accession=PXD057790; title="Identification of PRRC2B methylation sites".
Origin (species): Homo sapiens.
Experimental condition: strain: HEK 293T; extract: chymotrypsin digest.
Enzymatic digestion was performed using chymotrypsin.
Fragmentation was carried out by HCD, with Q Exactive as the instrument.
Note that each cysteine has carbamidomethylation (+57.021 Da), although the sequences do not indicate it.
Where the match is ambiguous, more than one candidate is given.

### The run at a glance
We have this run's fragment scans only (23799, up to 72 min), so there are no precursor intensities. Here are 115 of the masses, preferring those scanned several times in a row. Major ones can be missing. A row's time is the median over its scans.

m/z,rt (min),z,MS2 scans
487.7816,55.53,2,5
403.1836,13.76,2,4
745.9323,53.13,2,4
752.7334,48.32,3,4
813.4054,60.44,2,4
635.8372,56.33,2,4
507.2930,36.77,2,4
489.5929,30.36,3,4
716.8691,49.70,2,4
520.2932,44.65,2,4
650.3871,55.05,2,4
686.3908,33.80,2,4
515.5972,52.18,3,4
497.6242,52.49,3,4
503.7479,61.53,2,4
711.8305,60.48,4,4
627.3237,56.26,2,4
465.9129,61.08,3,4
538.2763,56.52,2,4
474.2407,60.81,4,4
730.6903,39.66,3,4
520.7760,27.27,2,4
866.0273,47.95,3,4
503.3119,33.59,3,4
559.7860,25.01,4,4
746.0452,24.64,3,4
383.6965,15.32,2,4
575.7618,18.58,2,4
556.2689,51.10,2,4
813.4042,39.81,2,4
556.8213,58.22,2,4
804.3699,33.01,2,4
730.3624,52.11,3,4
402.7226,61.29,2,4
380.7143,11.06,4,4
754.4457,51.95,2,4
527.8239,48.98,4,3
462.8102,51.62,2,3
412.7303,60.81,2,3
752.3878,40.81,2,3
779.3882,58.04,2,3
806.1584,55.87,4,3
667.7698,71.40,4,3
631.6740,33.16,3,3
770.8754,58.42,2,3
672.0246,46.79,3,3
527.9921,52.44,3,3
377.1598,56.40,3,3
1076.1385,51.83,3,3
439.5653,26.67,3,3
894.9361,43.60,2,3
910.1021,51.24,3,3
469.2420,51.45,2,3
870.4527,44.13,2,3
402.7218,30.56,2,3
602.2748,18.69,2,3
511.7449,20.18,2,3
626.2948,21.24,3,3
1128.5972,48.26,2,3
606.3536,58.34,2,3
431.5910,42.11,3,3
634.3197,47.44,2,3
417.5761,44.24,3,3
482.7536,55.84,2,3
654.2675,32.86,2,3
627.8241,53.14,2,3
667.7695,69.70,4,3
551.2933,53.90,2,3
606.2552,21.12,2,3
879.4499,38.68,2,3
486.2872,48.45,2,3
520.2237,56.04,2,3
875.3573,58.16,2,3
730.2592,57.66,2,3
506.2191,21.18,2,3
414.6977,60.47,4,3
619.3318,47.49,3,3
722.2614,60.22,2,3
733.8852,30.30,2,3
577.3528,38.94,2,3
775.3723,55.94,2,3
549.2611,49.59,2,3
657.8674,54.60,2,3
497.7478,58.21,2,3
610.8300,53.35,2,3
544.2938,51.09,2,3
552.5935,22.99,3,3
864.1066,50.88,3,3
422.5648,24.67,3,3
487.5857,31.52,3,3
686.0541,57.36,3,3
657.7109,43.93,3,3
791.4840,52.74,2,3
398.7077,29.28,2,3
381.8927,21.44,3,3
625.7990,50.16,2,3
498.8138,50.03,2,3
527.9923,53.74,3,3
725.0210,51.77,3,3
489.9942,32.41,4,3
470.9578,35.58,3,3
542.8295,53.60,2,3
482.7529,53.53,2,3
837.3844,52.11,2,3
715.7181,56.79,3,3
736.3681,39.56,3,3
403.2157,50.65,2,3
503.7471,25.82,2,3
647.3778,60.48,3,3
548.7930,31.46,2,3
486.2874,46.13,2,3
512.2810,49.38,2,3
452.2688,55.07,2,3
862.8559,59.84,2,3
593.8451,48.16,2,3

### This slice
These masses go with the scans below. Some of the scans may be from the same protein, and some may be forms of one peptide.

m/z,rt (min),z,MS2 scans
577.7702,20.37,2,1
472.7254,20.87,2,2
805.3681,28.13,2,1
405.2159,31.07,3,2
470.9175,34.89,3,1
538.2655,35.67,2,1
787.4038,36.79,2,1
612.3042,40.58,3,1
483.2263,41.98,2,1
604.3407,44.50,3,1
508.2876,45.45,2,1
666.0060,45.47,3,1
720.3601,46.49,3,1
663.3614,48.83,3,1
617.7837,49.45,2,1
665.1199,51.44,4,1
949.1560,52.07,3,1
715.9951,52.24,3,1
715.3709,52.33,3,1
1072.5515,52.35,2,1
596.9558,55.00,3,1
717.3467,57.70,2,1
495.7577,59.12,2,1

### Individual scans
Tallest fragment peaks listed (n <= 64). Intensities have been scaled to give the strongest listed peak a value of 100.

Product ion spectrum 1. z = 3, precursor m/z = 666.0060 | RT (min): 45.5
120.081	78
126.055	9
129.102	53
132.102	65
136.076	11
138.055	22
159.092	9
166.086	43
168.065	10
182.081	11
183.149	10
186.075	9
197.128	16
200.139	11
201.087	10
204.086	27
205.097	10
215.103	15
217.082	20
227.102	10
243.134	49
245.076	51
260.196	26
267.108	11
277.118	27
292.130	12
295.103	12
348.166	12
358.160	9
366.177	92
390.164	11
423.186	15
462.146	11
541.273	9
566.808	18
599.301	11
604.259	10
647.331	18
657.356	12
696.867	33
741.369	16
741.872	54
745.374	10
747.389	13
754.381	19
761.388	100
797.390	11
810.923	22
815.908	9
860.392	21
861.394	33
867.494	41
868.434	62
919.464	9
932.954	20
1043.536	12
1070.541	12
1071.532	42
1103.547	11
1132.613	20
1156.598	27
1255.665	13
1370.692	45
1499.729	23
Sequence: VEHPEVARLTPYEVDEL
Probability: 0.90
From: Probable ATP-dependent RNA helicase DDX17 (DDX17, Q92841)
Interpreted peaks: y1 = 132.102, b3 = 366.177, b10 = 1132.613, b10²⁺ = 566.808, b12²⁺ = 696.867, b13²⁺ = 761.388, b14²⁺ = 810.923, b15²⁺ = 868.434, b16²⁺ = 932.954, y2-H2O = 243.134, y3-H2O = 358.160, b3-H2O = 348.166, internal PYE = 390.164, internal PYEVD = 604.259, Imm-Y = 136.076

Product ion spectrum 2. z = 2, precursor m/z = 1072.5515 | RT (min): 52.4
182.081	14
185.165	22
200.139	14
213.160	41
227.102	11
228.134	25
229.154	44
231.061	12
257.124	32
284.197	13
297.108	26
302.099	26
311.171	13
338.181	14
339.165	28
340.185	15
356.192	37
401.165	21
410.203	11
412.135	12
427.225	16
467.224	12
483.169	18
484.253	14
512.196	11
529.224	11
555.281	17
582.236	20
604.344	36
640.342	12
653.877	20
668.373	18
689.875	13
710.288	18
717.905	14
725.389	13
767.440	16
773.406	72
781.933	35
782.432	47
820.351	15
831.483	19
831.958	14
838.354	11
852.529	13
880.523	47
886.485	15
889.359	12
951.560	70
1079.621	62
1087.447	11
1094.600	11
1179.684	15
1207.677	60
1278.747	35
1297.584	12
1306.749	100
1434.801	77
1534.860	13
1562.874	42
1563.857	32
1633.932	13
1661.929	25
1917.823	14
Sequence: VLAPTRELAQQVQQVADDY
Probability: 0.99
From: Probable ATP-dependent RNA helicase DDX17 (DDX17, Q92841)
Interpreted peaks: y1 = 182.081, y2 = 297.108, y3 = 412.135, y4 = 483.169, y5 = 582.236, y7 = 838.354, b2 = 213.160, b3 = 284.197, b7 = 767.440, b8 = 880.523, b9 = 951.560, b10 = 1079.621, b11 = 1207.677, b11²⁺ = 604.344, b12 = 1306.749, b12²⁺ = 653.877, b13 = 1434.801, b13²⁺ = 717.905, b14 = 1562.874, b14²⁺ = 781.933, b15 = 1661.929, y7-H2O = 820.351, a2 = 185.165, a8 = 852.529, a11 = 1179.684, a12 = 1278.747, a14 = 1534.860, a15 = 1633.932, internal QV-CO = 200.139, internal QV = 228.134, internal DD = 231.061, internal QQ = 257.124, internal ADD = 302.099, internal QQV = 356.192, internal VADD = 401.165, internal PTRE = 484.253, internal PTRELA = 668.373, b14²⁺ M+1 = 782.432

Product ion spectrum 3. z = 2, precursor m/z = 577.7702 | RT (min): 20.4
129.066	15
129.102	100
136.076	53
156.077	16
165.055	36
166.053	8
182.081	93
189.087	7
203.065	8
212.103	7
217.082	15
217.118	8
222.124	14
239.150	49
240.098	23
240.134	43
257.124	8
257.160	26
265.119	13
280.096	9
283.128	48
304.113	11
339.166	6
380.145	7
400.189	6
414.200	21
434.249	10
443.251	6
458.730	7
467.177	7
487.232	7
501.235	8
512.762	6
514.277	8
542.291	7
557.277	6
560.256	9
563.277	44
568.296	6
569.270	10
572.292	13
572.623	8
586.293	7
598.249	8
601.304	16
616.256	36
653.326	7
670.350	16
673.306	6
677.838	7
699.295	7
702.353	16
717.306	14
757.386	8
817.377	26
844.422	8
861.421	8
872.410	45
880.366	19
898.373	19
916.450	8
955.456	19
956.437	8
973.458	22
Sequence: KQPSTQSDTY
Probability: 0.99
From: RNA polymerase-associated protein CTR9 homolog (CTR9, Q6PD62)
Interpreted peaks: y1 = 182.081, y2 = 283.128, y8 = 898.373, b2 = 257.160, b5 = 542.291, b6 = 670.350, b7 = 757.386, b8 = 872.410, b9 = 973.458, b9²⁺ = 487.232, y2-H2O = 265.119, y3-H2O = 380.145, y4-H2O = 467.177, y8-H2O = 880.366, b2-H2O = 239.150, b2-NH3 = 240.134, b6-NH3 = 653.326, b9-NH3 = 956.437, internal ST = 189.087, internal SD = 203.065, internal DT = 217.082, internal SDT = 304.113, internal QPST = 414.200, internal PSTQSD = 616.256, Imm-Y = 136.076

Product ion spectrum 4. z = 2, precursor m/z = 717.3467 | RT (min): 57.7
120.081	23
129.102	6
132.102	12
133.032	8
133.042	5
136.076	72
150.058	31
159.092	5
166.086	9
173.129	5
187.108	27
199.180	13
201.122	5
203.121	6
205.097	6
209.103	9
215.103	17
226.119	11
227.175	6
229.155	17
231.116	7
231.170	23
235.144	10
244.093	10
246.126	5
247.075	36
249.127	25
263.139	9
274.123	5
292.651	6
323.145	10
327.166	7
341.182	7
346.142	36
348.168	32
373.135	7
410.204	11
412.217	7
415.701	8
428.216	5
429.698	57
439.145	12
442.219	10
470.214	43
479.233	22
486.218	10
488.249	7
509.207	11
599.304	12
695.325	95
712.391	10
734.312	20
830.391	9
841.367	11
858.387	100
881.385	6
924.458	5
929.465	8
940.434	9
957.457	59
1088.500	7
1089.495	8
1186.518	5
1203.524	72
Sequence: HANFPQYVMDVL
Probability: 0.99
From: Probable ATP-dependent RNA helicase DDX17 (DDX17, Q92841)
Interpreted peaks: y1 = 132.102, y2 = 231.170, b2 = 209.103, b3 = 323.145, b4 = 470.214, b6 = 695.325, b6²⁺ = 348.168, b7 = 858.387, b7²⁺ = 429.698, b8 = 957.457, b8²⁺ = 479.233, b9 = 1088.500, b10 = 1203.524, b7-NH3 = 841.367, b8-NH3 = 940.434, a4 = 442.219, a7 = 830.391, a8 = 929.465, internal DV-CO = 187.108, internal VM-CO = 203.121, internal DV = 215.103, internal PQ = 226.119, internal VM = 231.116, internal YV-CO = 235.144, internal MD = 247.075, internal YV = 263.139, internal VMD = 346.142, internal PQYV = 488.249, internal YVMD = 509.207, Imm-F = 120.081, Imm-Y = 136.076, b9 M+1 = 1089.495

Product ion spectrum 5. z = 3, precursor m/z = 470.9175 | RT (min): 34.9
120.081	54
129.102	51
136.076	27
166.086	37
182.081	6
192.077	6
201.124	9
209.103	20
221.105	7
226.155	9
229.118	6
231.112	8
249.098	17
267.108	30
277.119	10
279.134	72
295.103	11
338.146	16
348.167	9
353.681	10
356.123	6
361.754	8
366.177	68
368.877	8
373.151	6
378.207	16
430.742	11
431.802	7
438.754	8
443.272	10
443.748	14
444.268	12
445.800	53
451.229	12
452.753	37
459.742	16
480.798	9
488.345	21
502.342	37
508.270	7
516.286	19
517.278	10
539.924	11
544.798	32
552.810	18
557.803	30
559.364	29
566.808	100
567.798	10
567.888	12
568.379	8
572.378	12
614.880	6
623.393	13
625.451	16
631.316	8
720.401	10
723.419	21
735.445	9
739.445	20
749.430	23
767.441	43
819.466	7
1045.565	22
Sequence: VEHPEVARLTPY
Probability: 0.99
From: Probable ATP-dependent RNA helicase DDX17 (DDX17, Q92841)
Interpreted peaks: y1 = 182.081, y2 = 279.134, y6 = 720.401, y7 = 819.466, y9 = 1045.565, b2 = 229.118, b3 = 366.177, b8²⁺ = 459.742, b9²⁺ = 516.286, b10²⁺ = 566.808, b3-H2O = 348.167, b8-NH3²⁺ = 451.229, b10-H2O²⁺ = 557.803, a2 = 201.124, Imm-Y = 136.076

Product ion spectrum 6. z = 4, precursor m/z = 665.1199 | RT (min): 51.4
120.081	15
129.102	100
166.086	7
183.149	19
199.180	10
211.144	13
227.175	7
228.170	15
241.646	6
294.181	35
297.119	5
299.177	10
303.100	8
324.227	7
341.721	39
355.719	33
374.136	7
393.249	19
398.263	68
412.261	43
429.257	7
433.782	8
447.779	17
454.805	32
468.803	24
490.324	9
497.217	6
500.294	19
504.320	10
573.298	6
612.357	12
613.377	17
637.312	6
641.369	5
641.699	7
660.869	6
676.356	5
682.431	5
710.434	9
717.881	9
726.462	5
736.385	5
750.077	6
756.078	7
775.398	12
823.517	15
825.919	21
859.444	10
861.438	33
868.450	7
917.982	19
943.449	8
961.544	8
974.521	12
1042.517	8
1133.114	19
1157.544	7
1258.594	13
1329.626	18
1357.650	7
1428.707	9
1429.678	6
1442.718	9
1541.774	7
Sequence: RSGKAPILIATDVASRGLDVEDVKF
Probability: 0.99
From: Probable ATP-dependent RNA helicase DDX17 (DDX17, Q92841)
Interpreted peaks: y1 = 166.086, y2 = 294.181, y3 = 393.249, y5 = 637.312, y6 = 736.385, y13²⁺ = 717.881, y14²⁺ = 775.398, y15²⁺ = 825.919, y16²⁺ = 861.438, y17²⁺ = 917.982, y18²⁺ = 974.521, b4 = 429.257, b5 = 500.294, b6²⁺ = 299.177, b7 = 710.434, b7²⁺ = 355.719, b8 = 823.517, b8²⁺ = 412.261, b9²⁺ = 468.803, b10²⁺ = 504.320, b12²⁺ = 612.357, b19²⁺ = 961.544, b19³⁺ = 641.369, b22²⁺ = 1133.114, b5-H2O²⁺ = 241.646, a7 = 682.431, prec-NH3⁴⁺ = 660.869, internal PI-CO = 183.149, internal IL-CO = 199.180, internal PI = 211.144, internal IL = 227.175, internal VK = 228.170, internal PIL = 324.227, Imm-F = 120.081, b19³⁺ M+1 = 641.699

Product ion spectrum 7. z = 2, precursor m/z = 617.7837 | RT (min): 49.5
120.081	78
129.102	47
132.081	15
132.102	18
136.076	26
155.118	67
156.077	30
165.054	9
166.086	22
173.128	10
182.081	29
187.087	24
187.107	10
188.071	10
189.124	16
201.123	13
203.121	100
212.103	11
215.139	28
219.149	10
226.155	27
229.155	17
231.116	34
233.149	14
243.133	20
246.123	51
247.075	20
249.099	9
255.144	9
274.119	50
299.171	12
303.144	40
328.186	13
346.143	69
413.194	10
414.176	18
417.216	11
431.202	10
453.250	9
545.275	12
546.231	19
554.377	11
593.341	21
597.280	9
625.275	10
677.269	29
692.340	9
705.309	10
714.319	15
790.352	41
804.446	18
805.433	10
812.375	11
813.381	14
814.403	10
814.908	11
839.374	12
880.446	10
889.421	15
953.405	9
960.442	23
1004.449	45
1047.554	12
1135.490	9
Sequence: VMDVLMDQHF
Probability: 0.99
From: Probable ATP-dependent RNA helicase DDX17 (DDX17, Q92841)
Interpreted peaks: y1 = 166.086, y2 = 303.144, y3 = 431.202, y4 = 546.231, y5 = 677.269, y6 = 790.352, y7 = 889.421, y8 = 1004.449, y9 = 1135.490, b2 = 231.116, b3 = 346.143, y3-H2O = 413.194, y3-NH3 = 414.176, a2 = 203.121, internal DVL = 328.186, Imm-F = 120.081

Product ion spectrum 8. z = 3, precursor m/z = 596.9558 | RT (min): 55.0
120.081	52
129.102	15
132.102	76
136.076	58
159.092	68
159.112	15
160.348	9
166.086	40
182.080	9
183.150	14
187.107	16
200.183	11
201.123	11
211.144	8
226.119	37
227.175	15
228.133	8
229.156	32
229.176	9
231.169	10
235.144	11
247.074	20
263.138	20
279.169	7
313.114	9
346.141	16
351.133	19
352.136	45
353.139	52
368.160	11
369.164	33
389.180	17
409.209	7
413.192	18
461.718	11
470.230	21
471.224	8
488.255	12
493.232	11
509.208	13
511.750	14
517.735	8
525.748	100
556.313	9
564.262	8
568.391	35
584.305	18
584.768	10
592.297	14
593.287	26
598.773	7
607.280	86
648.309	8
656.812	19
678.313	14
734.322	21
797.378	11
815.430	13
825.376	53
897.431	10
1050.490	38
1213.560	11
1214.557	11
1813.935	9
Compared with scan 4, this peptide measures about 355.17 Da heavier. Shared peaks include scan 4's y1 and y2. Moved by the same mass, divided by the ion's charge: scan 4's b2 to 564.262 (b5 here), b3 to 678.313 (b6 here), b4 to 825.376 (b7 here), b6 to 1050.490 (b9 here), b6²⁺ to 525.748 (b9²⁺ here).
Sequence: AFHHANFPQYVMDVL
Probability: 0.99
From: Probable ATP-dependent RNA helicase DDX17 (DDX17, Q92841)
Interpreted peaks: y1 = 132.102, y2 = 231.169, b4 = 493.232, b5 = 564.262, b6 = 678.313, b7 = 825.376, b7²⁺ = 413.192, b8²⁺ = 461.718, b9 = 1050.490, b9²⁺ = 525.748, b10 = 1213.560, b10²⁺ = 607.280, b11²⁺ = 656.812, b10-NH3²⁺ = 598.773, b11-NH3²⁺ = 648.309, a7 = 797.378, internal PQ = 226.119, internal YV-CO = 235.144, internal MD = 247.074, internal YV = 263.138, internal VMD = 346.141, internal PQY = 389.180, internal YVMD = 509.208, internal PQYVMD = 734.322, Imm-F = 120.081, Imm-Y = 136.076, b10 M+1 = 1214.557

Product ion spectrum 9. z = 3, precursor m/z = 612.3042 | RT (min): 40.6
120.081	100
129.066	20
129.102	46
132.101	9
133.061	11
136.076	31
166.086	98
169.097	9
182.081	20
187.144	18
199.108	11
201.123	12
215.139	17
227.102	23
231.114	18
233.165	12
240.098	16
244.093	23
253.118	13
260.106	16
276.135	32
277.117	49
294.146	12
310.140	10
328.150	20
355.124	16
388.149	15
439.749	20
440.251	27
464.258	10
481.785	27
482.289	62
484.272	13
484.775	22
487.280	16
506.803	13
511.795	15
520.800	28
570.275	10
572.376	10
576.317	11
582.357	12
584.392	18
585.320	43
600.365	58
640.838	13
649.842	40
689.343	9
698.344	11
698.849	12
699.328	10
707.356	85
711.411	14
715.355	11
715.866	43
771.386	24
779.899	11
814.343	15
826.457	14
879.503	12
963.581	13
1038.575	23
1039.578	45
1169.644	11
Sequence: ARMKIPETLEEDQQF
Probability: 0.99
From: Translocation protein SEC63 homolog (SEC63, Q9UGP8)
Interpreted peaks: y1 = 166.086, y2 = 294.146, b4 = 487.280, b5 = 600.365, b7 = 826.457, b8²⁺ = 464.258, b9²⁺ = 520.800, b10 = 1169.644, b10²⁺ = 585.320, b11²⁺ = 649.842, b12²⁺ = 707.356, b13²⁺ = 771.386, y2-H2O = 276.135, y2-NH3 = 277.117, b5-H2O = 582.357, b9-H2O²⁺ = 511.795, b10-H2O²⁺ = 576.317, b11-H2O²⁺ = 640.838, b12-H2O²⁺ = 698.344, b12-NH3²⁺ = 698.849, internal TL-CO = 187.144, internal PE-CO = 199.108, internal TL = 215.139, internal PE = 227.102, internal DQ = 244.093, internal PET-H2O = 310.140, internal PET = 328.150, internal PETLE = 570.275, Imm-F = 120.081

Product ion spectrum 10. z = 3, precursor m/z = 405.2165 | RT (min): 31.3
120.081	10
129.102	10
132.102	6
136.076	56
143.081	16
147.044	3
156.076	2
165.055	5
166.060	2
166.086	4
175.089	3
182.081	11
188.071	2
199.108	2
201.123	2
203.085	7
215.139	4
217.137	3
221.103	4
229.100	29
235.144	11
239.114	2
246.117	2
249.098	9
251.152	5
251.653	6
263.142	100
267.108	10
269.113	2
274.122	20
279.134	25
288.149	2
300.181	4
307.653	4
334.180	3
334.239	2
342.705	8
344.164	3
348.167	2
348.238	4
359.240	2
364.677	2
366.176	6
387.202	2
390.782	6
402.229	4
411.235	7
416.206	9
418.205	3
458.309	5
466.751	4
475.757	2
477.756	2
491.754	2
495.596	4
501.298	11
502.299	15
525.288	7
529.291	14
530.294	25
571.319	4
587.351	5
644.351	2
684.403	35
Sequence: YVEHPEVARL via the M+1 peak
Probability: 0.99
From: Probable ATP-dependent RNA helicase DDX17 (DDX17, Q92841)
Interpreted peaks: y1 = 132.102, y3 = 359.240, y4 = 458.309, y5 = 587.351, y6 = 684.403, y6²⁺ = 342.705, y7²⁺ = 411.235, y8²⁺ = 475.757, y9²⁺ = 525.288, b2 = 263.142, y7-H2O²⁺ = 402.229, y8-H2O²⁺ = 466.751, a2 = 235.144, internal EH-CO = 239.114, internal EH-H2O = 249.098, internal EH = 267.108, internal VEH-H2O = 348.167, internal VEH = 366.176, Imm-Y = 136.076

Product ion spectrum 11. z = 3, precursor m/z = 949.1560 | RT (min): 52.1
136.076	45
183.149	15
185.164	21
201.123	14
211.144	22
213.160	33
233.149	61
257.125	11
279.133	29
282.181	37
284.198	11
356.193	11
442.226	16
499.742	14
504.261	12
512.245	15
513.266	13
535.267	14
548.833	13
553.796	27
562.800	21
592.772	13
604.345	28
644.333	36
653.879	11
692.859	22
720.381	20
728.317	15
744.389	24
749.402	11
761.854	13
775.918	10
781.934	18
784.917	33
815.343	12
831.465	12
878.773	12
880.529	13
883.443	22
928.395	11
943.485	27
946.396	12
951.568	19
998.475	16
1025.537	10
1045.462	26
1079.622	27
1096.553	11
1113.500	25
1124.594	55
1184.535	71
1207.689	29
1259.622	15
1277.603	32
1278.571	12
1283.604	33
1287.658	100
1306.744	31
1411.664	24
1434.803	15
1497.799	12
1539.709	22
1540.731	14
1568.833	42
Relative to scan 2, the neutral mass is about 701.36 Da heavier. Shared peaks include scan 2's b9, b10, b11, b11²⁺, b12, b12²⁺, b13 and b14²⁺. Shifted by that mass: scan 2's y1 to 883.443 (y7 here), y2 to 998.475 (y8 here), y3 to 1113.500 (y9 here), y4 to 1184.535 (y10 here), y5 to 1283.604 (y11 here).
Sequence: VLAPTRELAQQVQQVADDYGKCSRL
Probability: 0.99
From: Probable ATP-dependent RNA helicase DDX17 (DDX17, Q92841)
Interpreted peaks: y4 = 535.267, y6 = 720.381, y7 = 883.443, y7²⁺ = 442.226, y8 = 998.475, y8²⁺ = 499.742, y9 = 1113.500, y10 = 1184.535, y10²⁺ = 592.772, y11 = 1283.604, y12 = 1411.664, y13 = 1539.709, b2 = 213.160, b3 = 284.198, b8 = 880.529, b9 = 951.568, b10 = 1079.622, b11 = 1207.689, b11²⁺ = 604.345, b12 = 1306.744, b12²⁺ = 653.879, b13 = 1434.803, b14²⁺ = 781.934, b15²⁺ = 831.465, y13-NH3²⁺ = 761.854, a2 = 185.164, prec-NH3³⁺ = 943.485, internal QQ = 257.125, internal LAP = 282.181, internal QQV = 356.193, Imm-Y = 136.076

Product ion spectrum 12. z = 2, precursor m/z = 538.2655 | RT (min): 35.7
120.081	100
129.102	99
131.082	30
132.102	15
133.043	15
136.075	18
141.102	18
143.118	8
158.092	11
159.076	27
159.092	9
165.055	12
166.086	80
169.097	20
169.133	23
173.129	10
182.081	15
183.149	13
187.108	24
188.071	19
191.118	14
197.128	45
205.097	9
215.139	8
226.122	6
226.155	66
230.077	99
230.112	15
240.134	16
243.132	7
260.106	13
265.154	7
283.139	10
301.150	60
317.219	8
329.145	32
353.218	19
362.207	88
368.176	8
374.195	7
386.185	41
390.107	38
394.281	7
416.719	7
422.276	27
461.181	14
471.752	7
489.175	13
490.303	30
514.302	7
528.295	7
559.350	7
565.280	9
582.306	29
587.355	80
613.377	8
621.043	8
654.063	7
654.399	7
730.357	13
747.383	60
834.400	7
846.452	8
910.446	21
Sequence: GGDVCPKPVF
Probability: 0.99
From: Probable ATP-dependent RNA helicase DDX17 (DDX17, Q92841)
Interpreted peaks: y1 = 166.086, y2 = 265.154, y3 = 362.207, y4 = 490.303, y5 = 587.355, y6 = 747.383, y6²⁺ = 374.195, y7 = 846.452, b3 = 230.077, b4 = 329.145, b5 = 489.175, b9 = 910.446, y6-NH3 = 730.357, a4 = 301.150, a5 = 461.181, internal PV-CO = 169.133, internal PV = 197.128, internal PK = 226.155, internal VC = 260.106, internal CPK = 386.185, internal PKPV = 422.276, Imm-F = 120.081, Imm-C(cam) = 133.043

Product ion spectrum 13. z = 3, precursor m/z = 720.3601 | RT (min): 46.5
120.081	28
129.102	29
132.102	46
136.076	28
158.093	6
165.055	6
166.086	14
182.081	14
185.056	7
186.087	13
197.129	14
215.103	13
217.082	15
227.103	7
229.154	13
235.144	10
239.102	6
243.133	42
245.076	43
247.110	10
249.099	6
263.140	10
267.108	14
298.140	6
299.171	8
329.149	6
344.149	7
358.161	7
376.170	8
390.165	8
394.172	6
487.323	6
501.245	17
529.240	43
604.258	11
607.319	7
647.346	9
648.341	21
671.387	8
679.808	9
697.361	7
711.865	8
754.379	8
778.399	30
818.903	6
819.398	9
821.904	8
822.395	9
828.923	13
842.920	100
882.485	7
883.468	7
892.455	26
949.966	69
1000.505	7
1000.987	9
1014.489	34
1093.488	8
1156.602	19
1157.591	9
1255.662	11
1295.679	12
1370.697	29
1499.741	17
Against scan 1, this peptide measures about 163.06 Da heavier. The peaks in common include that scan's y1. Moved by the same mass, divided by the ion's charge: scan 1's b3 to 529.240 (b4 here), b10 to 1295.679 (b11 here), b10²⁺ to 648.341 (b11²⁺ here), b12²⁺ to 778.399 (b13²⁺ here), b13²⁺ to 842.920 (b14²⁺ here).
Sequence: YVEHPEVARLTPYEVDEL
Probability: 0.90
From: Probable ATP-dependent RNA helicase DDX17 (DDX17, Q92841)
Interpreted peaks: y1 = 132.102, y3 = 376.170, b2 = 263.140, b4 = 529.240, b11 = 1295.679, b11²⁺ = 648.341, b13²⁺ = 778.399, b14²⁺ = 842.920, b15²⁺ = 892.455, b16²⁺ = 949.966, b17²⁺ = 1014.489, y2-H2O = 243.133, y3-H2O = 358.161, a2 = 235.144, a4 = 501.245, internal VD = 215.103, internal DE-CO = 217.082, internal PE = 227.103, internal DE = 245.076, internal EH-H2O = 249.099, internal EH = 267.108, internal PYE = 390.165, internal PYEVD = 604.258, Imm-Y = 136.076

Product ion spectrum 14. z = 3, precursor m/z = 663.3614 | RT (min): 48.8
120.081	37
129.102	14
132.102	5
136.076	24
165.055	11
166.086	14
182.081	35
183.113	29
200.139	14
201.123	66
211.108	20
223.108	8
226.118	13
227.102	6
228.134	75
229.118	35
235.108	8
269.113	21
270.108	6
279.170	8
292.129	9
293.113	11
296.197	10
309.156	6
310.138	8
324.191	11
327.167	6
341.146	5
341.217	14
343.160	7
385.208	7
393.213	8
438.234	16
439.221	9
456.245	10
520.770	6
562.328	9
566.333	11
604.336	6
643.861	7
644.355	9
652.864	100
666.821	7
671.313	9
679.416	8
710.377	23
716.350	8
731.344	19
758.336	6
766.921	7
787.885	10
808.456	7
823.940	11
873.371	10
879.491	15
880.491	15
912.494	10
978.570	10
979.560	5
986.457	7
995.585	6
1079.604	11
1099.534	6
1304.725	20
Sequence: EVLNLDPGATVAEIKKQY
Probability: 0.99
From: Translocation protein SEC63 homolog (SEC63, Q9UGP8)
Interpreted peaks: y1 = 182.081, y2 = 310.138, y3 = 438.234, y4 = 566.333, y5 = 679.416, y6 = 808.456, y7 = 879.491, y8 = 978.570, y9 = 1079.604, y11²⁺ = 604.336, y12 = 1304.725, y12²⁺ = 652.864, y13²⁺ = 710.377, y14²⁺ = 766.921, y15²⁺ = 823.940, y16²⁺ = 880.491, b2 = 229.118, b4 = 456.245, y2-H2O = 292.129, y2-NH3 = 293.113, y12-H2O²⁺ = 643.861, y12-NH3²⁺ = 644.355, b2-H2O = 211.108, b3-H2O = 324.191, b4-NH3 = 439.221, a2 = 201.123, internal LN-CO = 200.139, internal PGA = 226.118, internal LN = 228.134, internal DPG = 270.108, internal PGAT = 327.167, internal DPGA = 341.146, internal LNL = 341.217, internal NLD = 343.160, Imm-Y = 136.076

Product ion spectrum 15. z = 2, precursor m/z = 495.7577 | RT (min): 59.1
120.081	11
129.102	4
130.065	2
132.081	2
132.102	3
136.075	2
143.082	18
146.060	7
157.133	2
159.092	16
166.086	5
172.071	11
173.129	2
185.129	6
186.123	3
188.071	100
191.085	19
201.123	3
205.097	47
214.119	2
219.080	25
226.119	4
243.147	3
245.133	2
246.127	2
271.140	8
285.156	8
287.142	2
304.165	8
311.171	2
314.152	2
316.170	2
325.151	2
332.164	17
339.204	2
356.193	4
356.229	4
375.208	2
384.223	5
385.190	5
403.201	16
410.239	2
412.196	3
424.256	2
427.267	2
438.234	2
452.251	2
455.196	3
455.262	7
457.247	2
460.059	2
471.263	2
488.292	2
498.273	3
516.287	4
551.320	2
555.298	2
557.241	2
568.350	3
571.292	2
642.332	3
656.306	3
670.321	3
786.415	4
Sequence: SMLALGNVW
Probability: 0.99
From: RNA polymerase-associated protein CTR9 homolog (CTR9, Q6PD62)
Interpreted peaks: y1 = 205.097, y2 = 304.165, b2 = 219.080, b3 = 332.164, b4 = 403.201, b5 = 516.287, b8 = 786.415, y5-NH3 = 571.292, b3-H2O = 314.152, b4-H2O = 385.190, b5-H2O = 498.273, b6-H2O = 555.298, b7-NH3 = 670.321, a2 = 191.085, a4 = 375.208, a5 = 488.292, internal GNV = 271.140, internal LGN = 285.156, internal MLA = 316.170, internal ALGN = 356.193, internal LGNV = 384.223, Imm-W = 159.092

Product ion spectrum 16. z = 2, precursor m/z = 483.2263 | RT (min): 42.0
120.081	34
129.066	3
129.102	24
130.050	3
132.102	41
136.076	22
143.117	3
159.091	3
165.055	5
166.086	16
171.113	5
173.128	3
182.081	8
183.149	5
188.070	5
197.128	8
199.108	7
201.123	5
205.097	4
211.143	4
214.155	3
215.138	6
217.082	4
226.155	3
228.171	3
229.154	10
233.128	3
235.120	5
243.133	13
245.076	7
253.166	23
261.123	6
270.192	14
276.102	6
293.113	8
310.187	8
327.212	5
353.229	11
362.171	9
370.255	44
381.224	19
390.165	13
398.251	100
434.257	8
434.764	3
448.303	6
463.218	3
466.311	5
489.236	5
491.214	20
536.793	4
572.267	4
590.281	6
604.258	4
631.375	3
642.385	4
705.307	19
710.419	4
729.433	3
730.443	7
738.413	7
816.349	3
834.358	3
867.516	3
Sequence: TPYEVDEL
Probability: 0.95
From: Probable ATP-dependent RNA helicase DDX17 (DDX17, Q92841)
Interpreted peaks: y1 = 132.102, b2 = 199.108, b3 = 362.171, b4 = 491.214, b5 = 590.281, b6 = 705.307, b7 = 834.358, y2-H2O = 243.133, b5-H2O = 572.267, b7-H2O = 816.349, a2 = 171.113, a4 = 463.218, internal PYE = 390.165, internal PYEV = 489.236, internal PYEVD = 604.258, Imm-Y = 136.076

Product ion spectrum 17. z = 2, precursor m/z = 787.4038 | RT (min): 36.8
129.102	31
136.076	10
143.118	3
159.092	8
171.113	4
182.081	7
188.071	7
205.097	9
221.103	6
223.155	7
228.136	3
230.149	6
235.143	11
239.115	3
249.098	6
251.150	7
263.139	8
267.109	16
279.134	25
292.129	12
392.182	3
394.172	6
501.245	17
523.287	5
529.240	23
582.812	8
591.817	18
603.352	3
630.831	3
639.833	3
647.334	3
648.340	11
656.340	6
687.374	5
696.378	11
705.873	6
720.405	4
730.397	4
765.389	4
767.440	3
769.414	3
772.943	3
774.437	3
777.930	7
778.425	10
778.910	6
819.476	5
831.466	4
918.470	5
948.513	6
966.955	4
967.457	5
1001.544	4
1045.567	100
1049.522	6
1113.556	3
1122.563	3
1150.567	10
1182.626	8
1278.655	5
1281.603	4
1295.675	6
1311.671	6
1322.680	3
Compared with scan 5, this peptide measures about 163.06 Da heavier. Recurring here: that scan's y1, y2, y6, y7 and y9. Moved by the same mass, divided by the ion's charge: that scan's b2 to 392.182 (b3 here), b3 to 529.240 (b4 here), b10²⁺ to 648.340 (b11²⁺ here).
Sequence: YVEHPEVARLTPY
Probability: 0.99
From: Probable ATP-dependent RNA helicase DDX17 (DDX17, Q92841)
Interpreted peaks: y1 = 182.081, y2 = 279.134, y6 = 720.405, y7 = 819.476, y8 = 948.513, y9 = 1045.567, y9²⁺ = 523.287, y10 = 1182.626, y10²⁺ = 591.817, y11 = 1311.671, y11²⁺ = 656.340, y12²⁺ = 705.873, b2 = 263.139, b3 = 392.182, b4 = 529.240, b11 = 1295.675, b11²⁺ = 648.340, y10-H2O²⁺ = 582.812, y11-H2O²⁺ = 647.334, b11-NH3 = 1278.655, b11-NH3²⁺ = 639.833, a2 = 235.143, a4 = 501.245, internal VA-CO = 143.118, internal VA = 171.113, internal EH-CO = 239.115, internal EH-H2O = 249.098, internal EH = 267.109, Imm-Y = 136.076

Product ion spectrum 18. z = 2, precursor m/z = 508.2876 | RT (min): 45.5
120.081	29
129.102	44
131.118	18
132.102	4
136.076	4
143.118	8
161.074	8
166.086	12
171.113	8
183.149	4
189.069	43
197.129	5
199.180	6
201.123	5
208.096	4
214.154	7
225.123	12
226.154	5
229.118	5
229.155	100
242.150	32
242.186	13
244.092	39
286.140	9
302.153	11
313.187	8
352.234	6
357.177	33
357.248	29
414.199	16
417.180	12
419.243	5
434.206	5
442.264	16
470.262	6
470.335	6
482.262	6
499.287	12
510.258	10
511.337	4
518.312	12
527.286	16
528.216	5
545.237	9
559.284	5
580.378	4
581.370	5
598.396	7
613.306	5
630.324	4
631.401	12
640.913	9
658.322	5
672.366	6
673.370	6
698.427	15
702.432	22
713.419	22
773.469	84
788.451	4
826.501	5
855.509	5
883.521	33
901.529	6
Sequence: MGLDQIKPL via the M+1 peak
Probability: 0.99
From: Translocation protein SEC63 homolog (SEC63, Q9UGP8)
Interpreted peaks: y1 = 132.102, y2 = 229.155, y3 = 357.248, y4 = 470.335, y5 = 598.396, y6 = 713.419, y7 = 826.501, y8 = 883.521, y8²⁺ = 442.264, b2 = 189.069, b3 = 302.153, b4 = 417.180, b5 = 545.237, b6 = 658.322, y5-NH3 = 581.370, b5-NH3 = 528.216, a2 = 161.074, a6 = 630.324, internal GLD = 286.140, internal LDQ = 357.177, internal GLDQ = 414.199, internal LDQI = 470.262

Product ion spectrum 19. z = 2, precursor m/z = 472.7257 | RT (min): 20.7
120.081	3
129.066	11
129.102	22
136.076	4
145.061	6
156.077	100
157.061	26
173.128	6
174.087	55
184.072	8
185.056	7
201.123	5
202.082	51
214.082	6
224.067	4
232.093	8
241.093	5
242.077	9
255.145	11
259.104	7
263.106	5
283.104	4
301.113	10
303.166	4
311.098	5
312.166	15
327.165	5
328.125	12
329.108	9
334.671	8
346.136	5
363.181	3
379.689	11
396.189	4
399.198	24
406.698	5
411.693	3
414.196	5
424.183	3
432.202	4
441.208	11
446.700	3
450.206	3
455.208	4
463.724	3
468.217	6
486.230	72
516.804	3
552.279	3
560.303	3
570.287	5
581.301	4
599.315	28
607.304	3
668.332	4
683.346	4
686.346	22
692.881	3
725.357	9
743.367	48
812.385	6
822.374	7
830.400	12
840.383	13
Sequence: NSGSLSSGVH
Probability: 0.99
Interpreted peaks: y1 = 156.077, y2 = 255.145, y3 = 312.166, y4 = 399.198, y5 = 486.230, y6 = 599.315, y7 = 686.346, y8 = 743.367, y9 = 830.400, b2 = 202.082, b3 = 259.104, b4 = 346.136, y5-H2O = 468.217, y6-H2O = 581.301, y7-H2O = 668.332, y7-H2O²⁺ = 334.671, y8-H2O = 725.357, y8-H2O²⁺ = 363.181, y9-H2O = 812.385, y9-H2O²⁺ = 406.698, b2-H2O = 184.072, b2-NH3 = 185.056, b3-H2O = 241.093, b3-NH3 = 242.077, b4-H2O = 328.125, b4-NH3 = 329.108, b5-H2O = 441.208, a2 = 174.087, prec-H2O²⁺ = 463.724, internal SG = 145.061, internal SL-CO = 173.128, internal SL = 201.123, internal SGS-H2O = 214.082, internal SGS = 232.093

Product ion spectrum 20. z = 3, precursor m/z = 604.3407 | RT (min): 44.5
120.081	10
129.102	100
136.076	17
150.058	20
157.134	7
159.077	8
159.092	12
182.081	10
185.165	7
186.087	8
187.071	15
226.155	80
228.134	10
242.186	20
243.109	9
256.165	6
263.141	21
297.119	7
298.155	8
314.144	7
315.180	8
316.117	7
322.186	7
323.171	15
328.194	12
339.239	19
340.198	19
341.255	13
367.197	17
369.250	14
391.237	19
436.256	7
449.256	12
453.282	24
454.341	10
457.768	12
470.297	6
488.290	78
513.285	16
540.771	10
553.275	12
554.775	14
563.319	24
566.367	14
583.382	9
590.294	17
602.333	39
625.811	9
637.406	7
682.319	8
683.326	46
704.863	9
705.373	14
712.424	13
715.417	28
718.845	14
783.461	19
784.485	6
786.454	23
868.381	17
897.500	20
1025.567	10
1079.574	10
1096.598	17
Sequence: IKVLEEANQAINPKLM
Probability: 0.99
From: Probable ATP-dependent RNA helicase DDX17 (DDX17, Q92841)
Interpreted peaks: y1 = 150.058, y2 = 263.141, y3 = 391.237, y4 = 488.290, y5 = 602.333, y6 = 715.417, y7 = 786.454, b2 = 242.186, b3 = 341.255, b4 = 454.341, b5 = 583.382, b6 = 712.424, b7 = 783.461, b8 = 897.500, b8²⁺ = 449.256, b9 = 1025.567, b9²⁺ = 513.285, b10 = 1096.598, b10-NH3 = 1079.574, internal ANQ = 314.144, internal PKL = 339.239, internal NPK = 340.198, internal INPK = 453.282, internal KVLE = 470.297

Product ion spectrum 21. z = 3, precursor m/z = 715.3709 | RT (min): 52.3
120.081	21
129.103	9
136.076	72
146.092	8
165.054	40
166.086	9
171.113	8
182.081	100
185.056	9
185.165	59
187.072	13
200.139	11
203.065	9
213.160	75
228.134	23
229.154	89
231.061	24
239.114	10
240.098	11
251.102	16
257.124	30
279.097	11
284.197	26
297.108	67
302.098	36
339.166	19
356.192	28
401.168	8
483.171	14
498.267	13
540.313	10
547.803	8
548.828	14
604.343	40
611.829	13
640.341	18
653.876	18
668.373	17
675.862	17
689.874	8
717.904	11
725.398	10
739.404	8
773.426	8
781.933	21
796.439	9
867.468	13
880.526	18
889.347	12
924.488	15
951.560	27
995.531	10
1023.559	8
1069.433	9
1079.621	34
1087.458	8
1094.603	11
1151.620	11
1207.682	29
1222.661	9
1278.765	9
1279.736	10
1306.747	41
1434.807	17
Same neutral mass as scan 2, at another charge and at about the same time. The peaks in common include that scan's b12, b12²⁺, b13, b13²⁺, b14²⁺, y1, y2 and y4.
Sequence: VLAPTRELAQQVQQVADDY
Probability: 0.99
From: Probable ATP-dependent RNA helicase DDX17 (DDX17, Q92841)
Interpreted peaks: y1 = 182.081, y2 = 297.108, y4 = 483.171, b2 = 213.160, b3 = 284.197, b8 = 880.526, b9 = 951.560, b10 = 1079.621, b10²⁺ = 540.313, b11 = 1207.682, b11²⁺ = 604.343, b12 = 1306.747, b12²⁺ = 653.876, b13 = 1434.807, b13²⁺ = 717.904, b14²⁺ = 781.933, y2-H2O = 279.097, b14-NH3²⁺ = 773.426, a2 = 185.165, internal VA = 171.113, internal AD = 187.072, internal QV-CO = 200.139, internal DD-CO = 203.065, internal QV = 228.134, internal DD = 231.061, internal QQ = 257.124, internal ADD = 302.098, internal QQV = 356.192, internal VADD = 401.168, internal PTRELA = 668.373, Imm-Y = 136.076

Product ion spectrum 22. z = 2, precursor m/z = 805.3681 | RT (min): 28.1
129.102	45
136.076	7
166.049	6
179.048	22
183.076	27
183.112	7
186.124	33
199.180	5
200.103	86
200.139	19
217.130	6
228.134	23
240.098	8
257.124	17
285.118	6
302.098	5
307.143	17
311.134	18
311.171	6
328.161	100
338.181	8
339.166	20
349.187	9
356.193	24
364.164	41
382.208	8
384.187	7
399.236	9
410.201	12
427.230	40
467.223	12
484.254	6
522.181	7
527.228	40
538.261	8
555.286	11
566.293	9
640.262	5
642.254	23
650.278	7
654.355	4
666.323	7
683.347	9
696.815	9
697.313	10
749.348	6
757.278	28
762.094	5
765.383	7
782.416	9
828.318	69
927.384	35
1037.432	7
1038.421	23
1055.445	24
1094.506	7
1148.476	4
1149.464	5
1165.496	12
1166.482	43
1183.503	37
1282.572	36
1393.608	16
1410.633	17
Sequence: AQQVQQVADDYGKC
Probability: 0.99
From: Probable ATP-dependent RNA helicase DDX17 (DDX17, Q92841)
Interpreted peaks: y1 = 179.048, y2 = 307.143, y3 = 364.164, y4 = 527.228, y5 = 642.254, y6 = 757.278, y7 = 828.318, y8 = 927.384, y9 = 1055.445, y10 = 1183.503, y11 = 1282.572, y12 = 1410.633, b2 = 200.103, b3 = 328.161, b4 = 427.230, b5 = 555.286, b6 = 683.347, b7 = 782.416, y9-H2O = 1037.432, y9-NH3 = 1038.421, y10-H2O = 1165.496, y10-NH3 = 1166.482, y12-NH3 = 1393.608, y12-H2O²⁺ = 696.815, b2-NH3 = 183.076, b3-NH3 = 311.134, b4-NH3 = 410.201, b5-NH3 = 538.261, b6-NH3 = 666.323, b7-NH3 = 765.383, a4 = 399.236, internal GK = 186.124, internal QV-CO = 200.139, internal QV = 228.134, internal QQ = 257.124, internal ADD = 302.098, internal YGK = 349.187, internal QQV = 356.193, internal QQVQ = 484.254, Imm-Y = 136.076, y12-H2O²⁺ M+1 = 697.313

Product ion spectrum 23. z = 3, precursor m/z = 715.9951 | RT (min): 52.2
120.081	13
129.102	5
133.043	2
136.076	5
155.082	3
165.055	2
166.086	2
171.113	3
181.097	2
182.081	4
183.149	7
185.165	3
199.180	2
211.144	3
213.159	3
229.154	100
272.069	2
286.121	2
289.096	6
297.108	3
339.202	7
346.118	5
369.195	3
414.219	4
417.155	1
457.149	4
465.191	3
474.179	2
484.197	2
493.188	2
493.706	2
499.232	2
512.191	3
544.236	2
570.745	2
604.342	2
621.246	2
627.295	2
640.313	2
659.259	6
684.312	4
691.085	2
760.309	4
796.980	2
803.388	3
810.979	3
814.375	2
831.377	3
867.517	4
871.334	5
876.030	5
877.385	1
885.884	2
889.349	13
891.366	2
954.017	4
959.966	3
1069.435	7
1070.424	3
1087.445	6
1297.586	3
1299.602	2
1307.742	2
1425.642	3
Sequence: MDQHFTEPTPIQCQGFPL
Probability: 0.99
From: Probable ATP-dependent RNA helicase DDX17 (DDX17, Q92841)
Interpreted peaks: y2 = 229.154, b4 = 512.191, b5 = 659.259, b6 = 760.309, b7 = 889.349, b8²⁺ = 493.706, b9 = 1087.445, b11 = 1297.586, b12 = 1425.642, b15²⁺ = 885.884, y2-H2O = 211.144, b7-H2O = 871.334, b9-H2O = 1069.435, b9-NH3 = 1070.424, a4 = 484.197, internal QC = 289.096, internal PIQ = 339.202, internal CQG = 346.118, internal QCQ = 417.155, internal QCQG = 474.179, internal CQGF = 493.188, internal PIQC = 499.232, internal PIQCQ = 627.295, internal PIQCQG = 684.312, Imm-F = 120.081, Imm-C(cam) = 133.043

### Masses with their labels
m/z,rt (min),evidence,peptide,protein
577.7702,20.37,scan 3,KQPSTQSDTY,CTR9
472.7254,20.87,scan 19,NSGSLSSGVH,-
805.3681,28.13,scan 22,AQQVQQVADDYGKC,DDX17
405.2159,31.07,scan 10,YVEHPEVARL via the M+1 peak,DDX17
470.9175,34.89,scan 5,VEHPEVARLTPY,DDX17
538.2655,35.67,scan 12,GGDVCPKPVF,DDX17
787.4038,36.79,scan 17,YVEHPEVARLTPY,DDX17
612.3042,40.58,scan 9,ARMKIPETLEEDQQF,SEC63
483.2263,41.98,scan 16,TPYEVDEL,DDX17
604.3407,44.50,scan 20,IKVLEEANQAINPKLM,DDX17
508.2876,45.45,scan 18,MGLDQIKPL via the M+1 peak,SEC63
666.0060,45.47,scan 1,VEHPEVARLTPYEVDEL,DDX17
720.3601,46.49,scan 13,YVEHPEVARLTPYEVDEL,DDX17
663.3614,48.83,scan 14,EVLNLDPGATVAEIKKQY,SEC63
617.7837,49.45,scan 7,VMDVLMDQHF,DDX17
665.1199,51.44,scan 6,RSGKAPILIATDVASRGLDVEDVKF,DDX17
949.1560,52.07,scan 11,VLAPTRELAQQVQQVADDYGKCSRL,DDX17
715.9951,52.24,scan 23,MDQHFTEPTPIQCQGFPL,DDX17
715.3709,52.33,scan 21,VLAPTRELAQQVQQVADDY,DDX17
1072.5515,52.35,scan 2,VLAPTRELAQQVQQVADDY,DDX17
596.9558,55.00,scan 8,AFHHANFPQYVMDVL,DDX17
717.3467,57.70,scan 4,HANFPQYVMDVL,DDX17
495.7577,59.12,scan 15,SMLALGNVW,CTR9

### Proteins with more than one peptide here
- Scans 1, 2, 4, 5, 6, 7, 8, 10, 11, 12, 13, 16, 17, 20, 21, 22 and 23: 16 peptides of Probable ATP-dependent RNA helicase DDX17 (DDX17, Q92841). These scans cover residues 135-152, 162-204, 249-273, 465-489 and 534-549 of its 729 residues.
- Scans 3 and 15: 2 peptides of RNA polymerase-associated protein CTR9 homolog (CTR9, Q6PD62). These scans cover residues 593-611 of its 1173 residues.
- Scans 9, 14 and 18: 3 peptides of Translocation protein SEC63 homolog (SEC63, Q9UGP8). These scans cover residues 107-124, 310-324 and 704-712 of its 760 residues.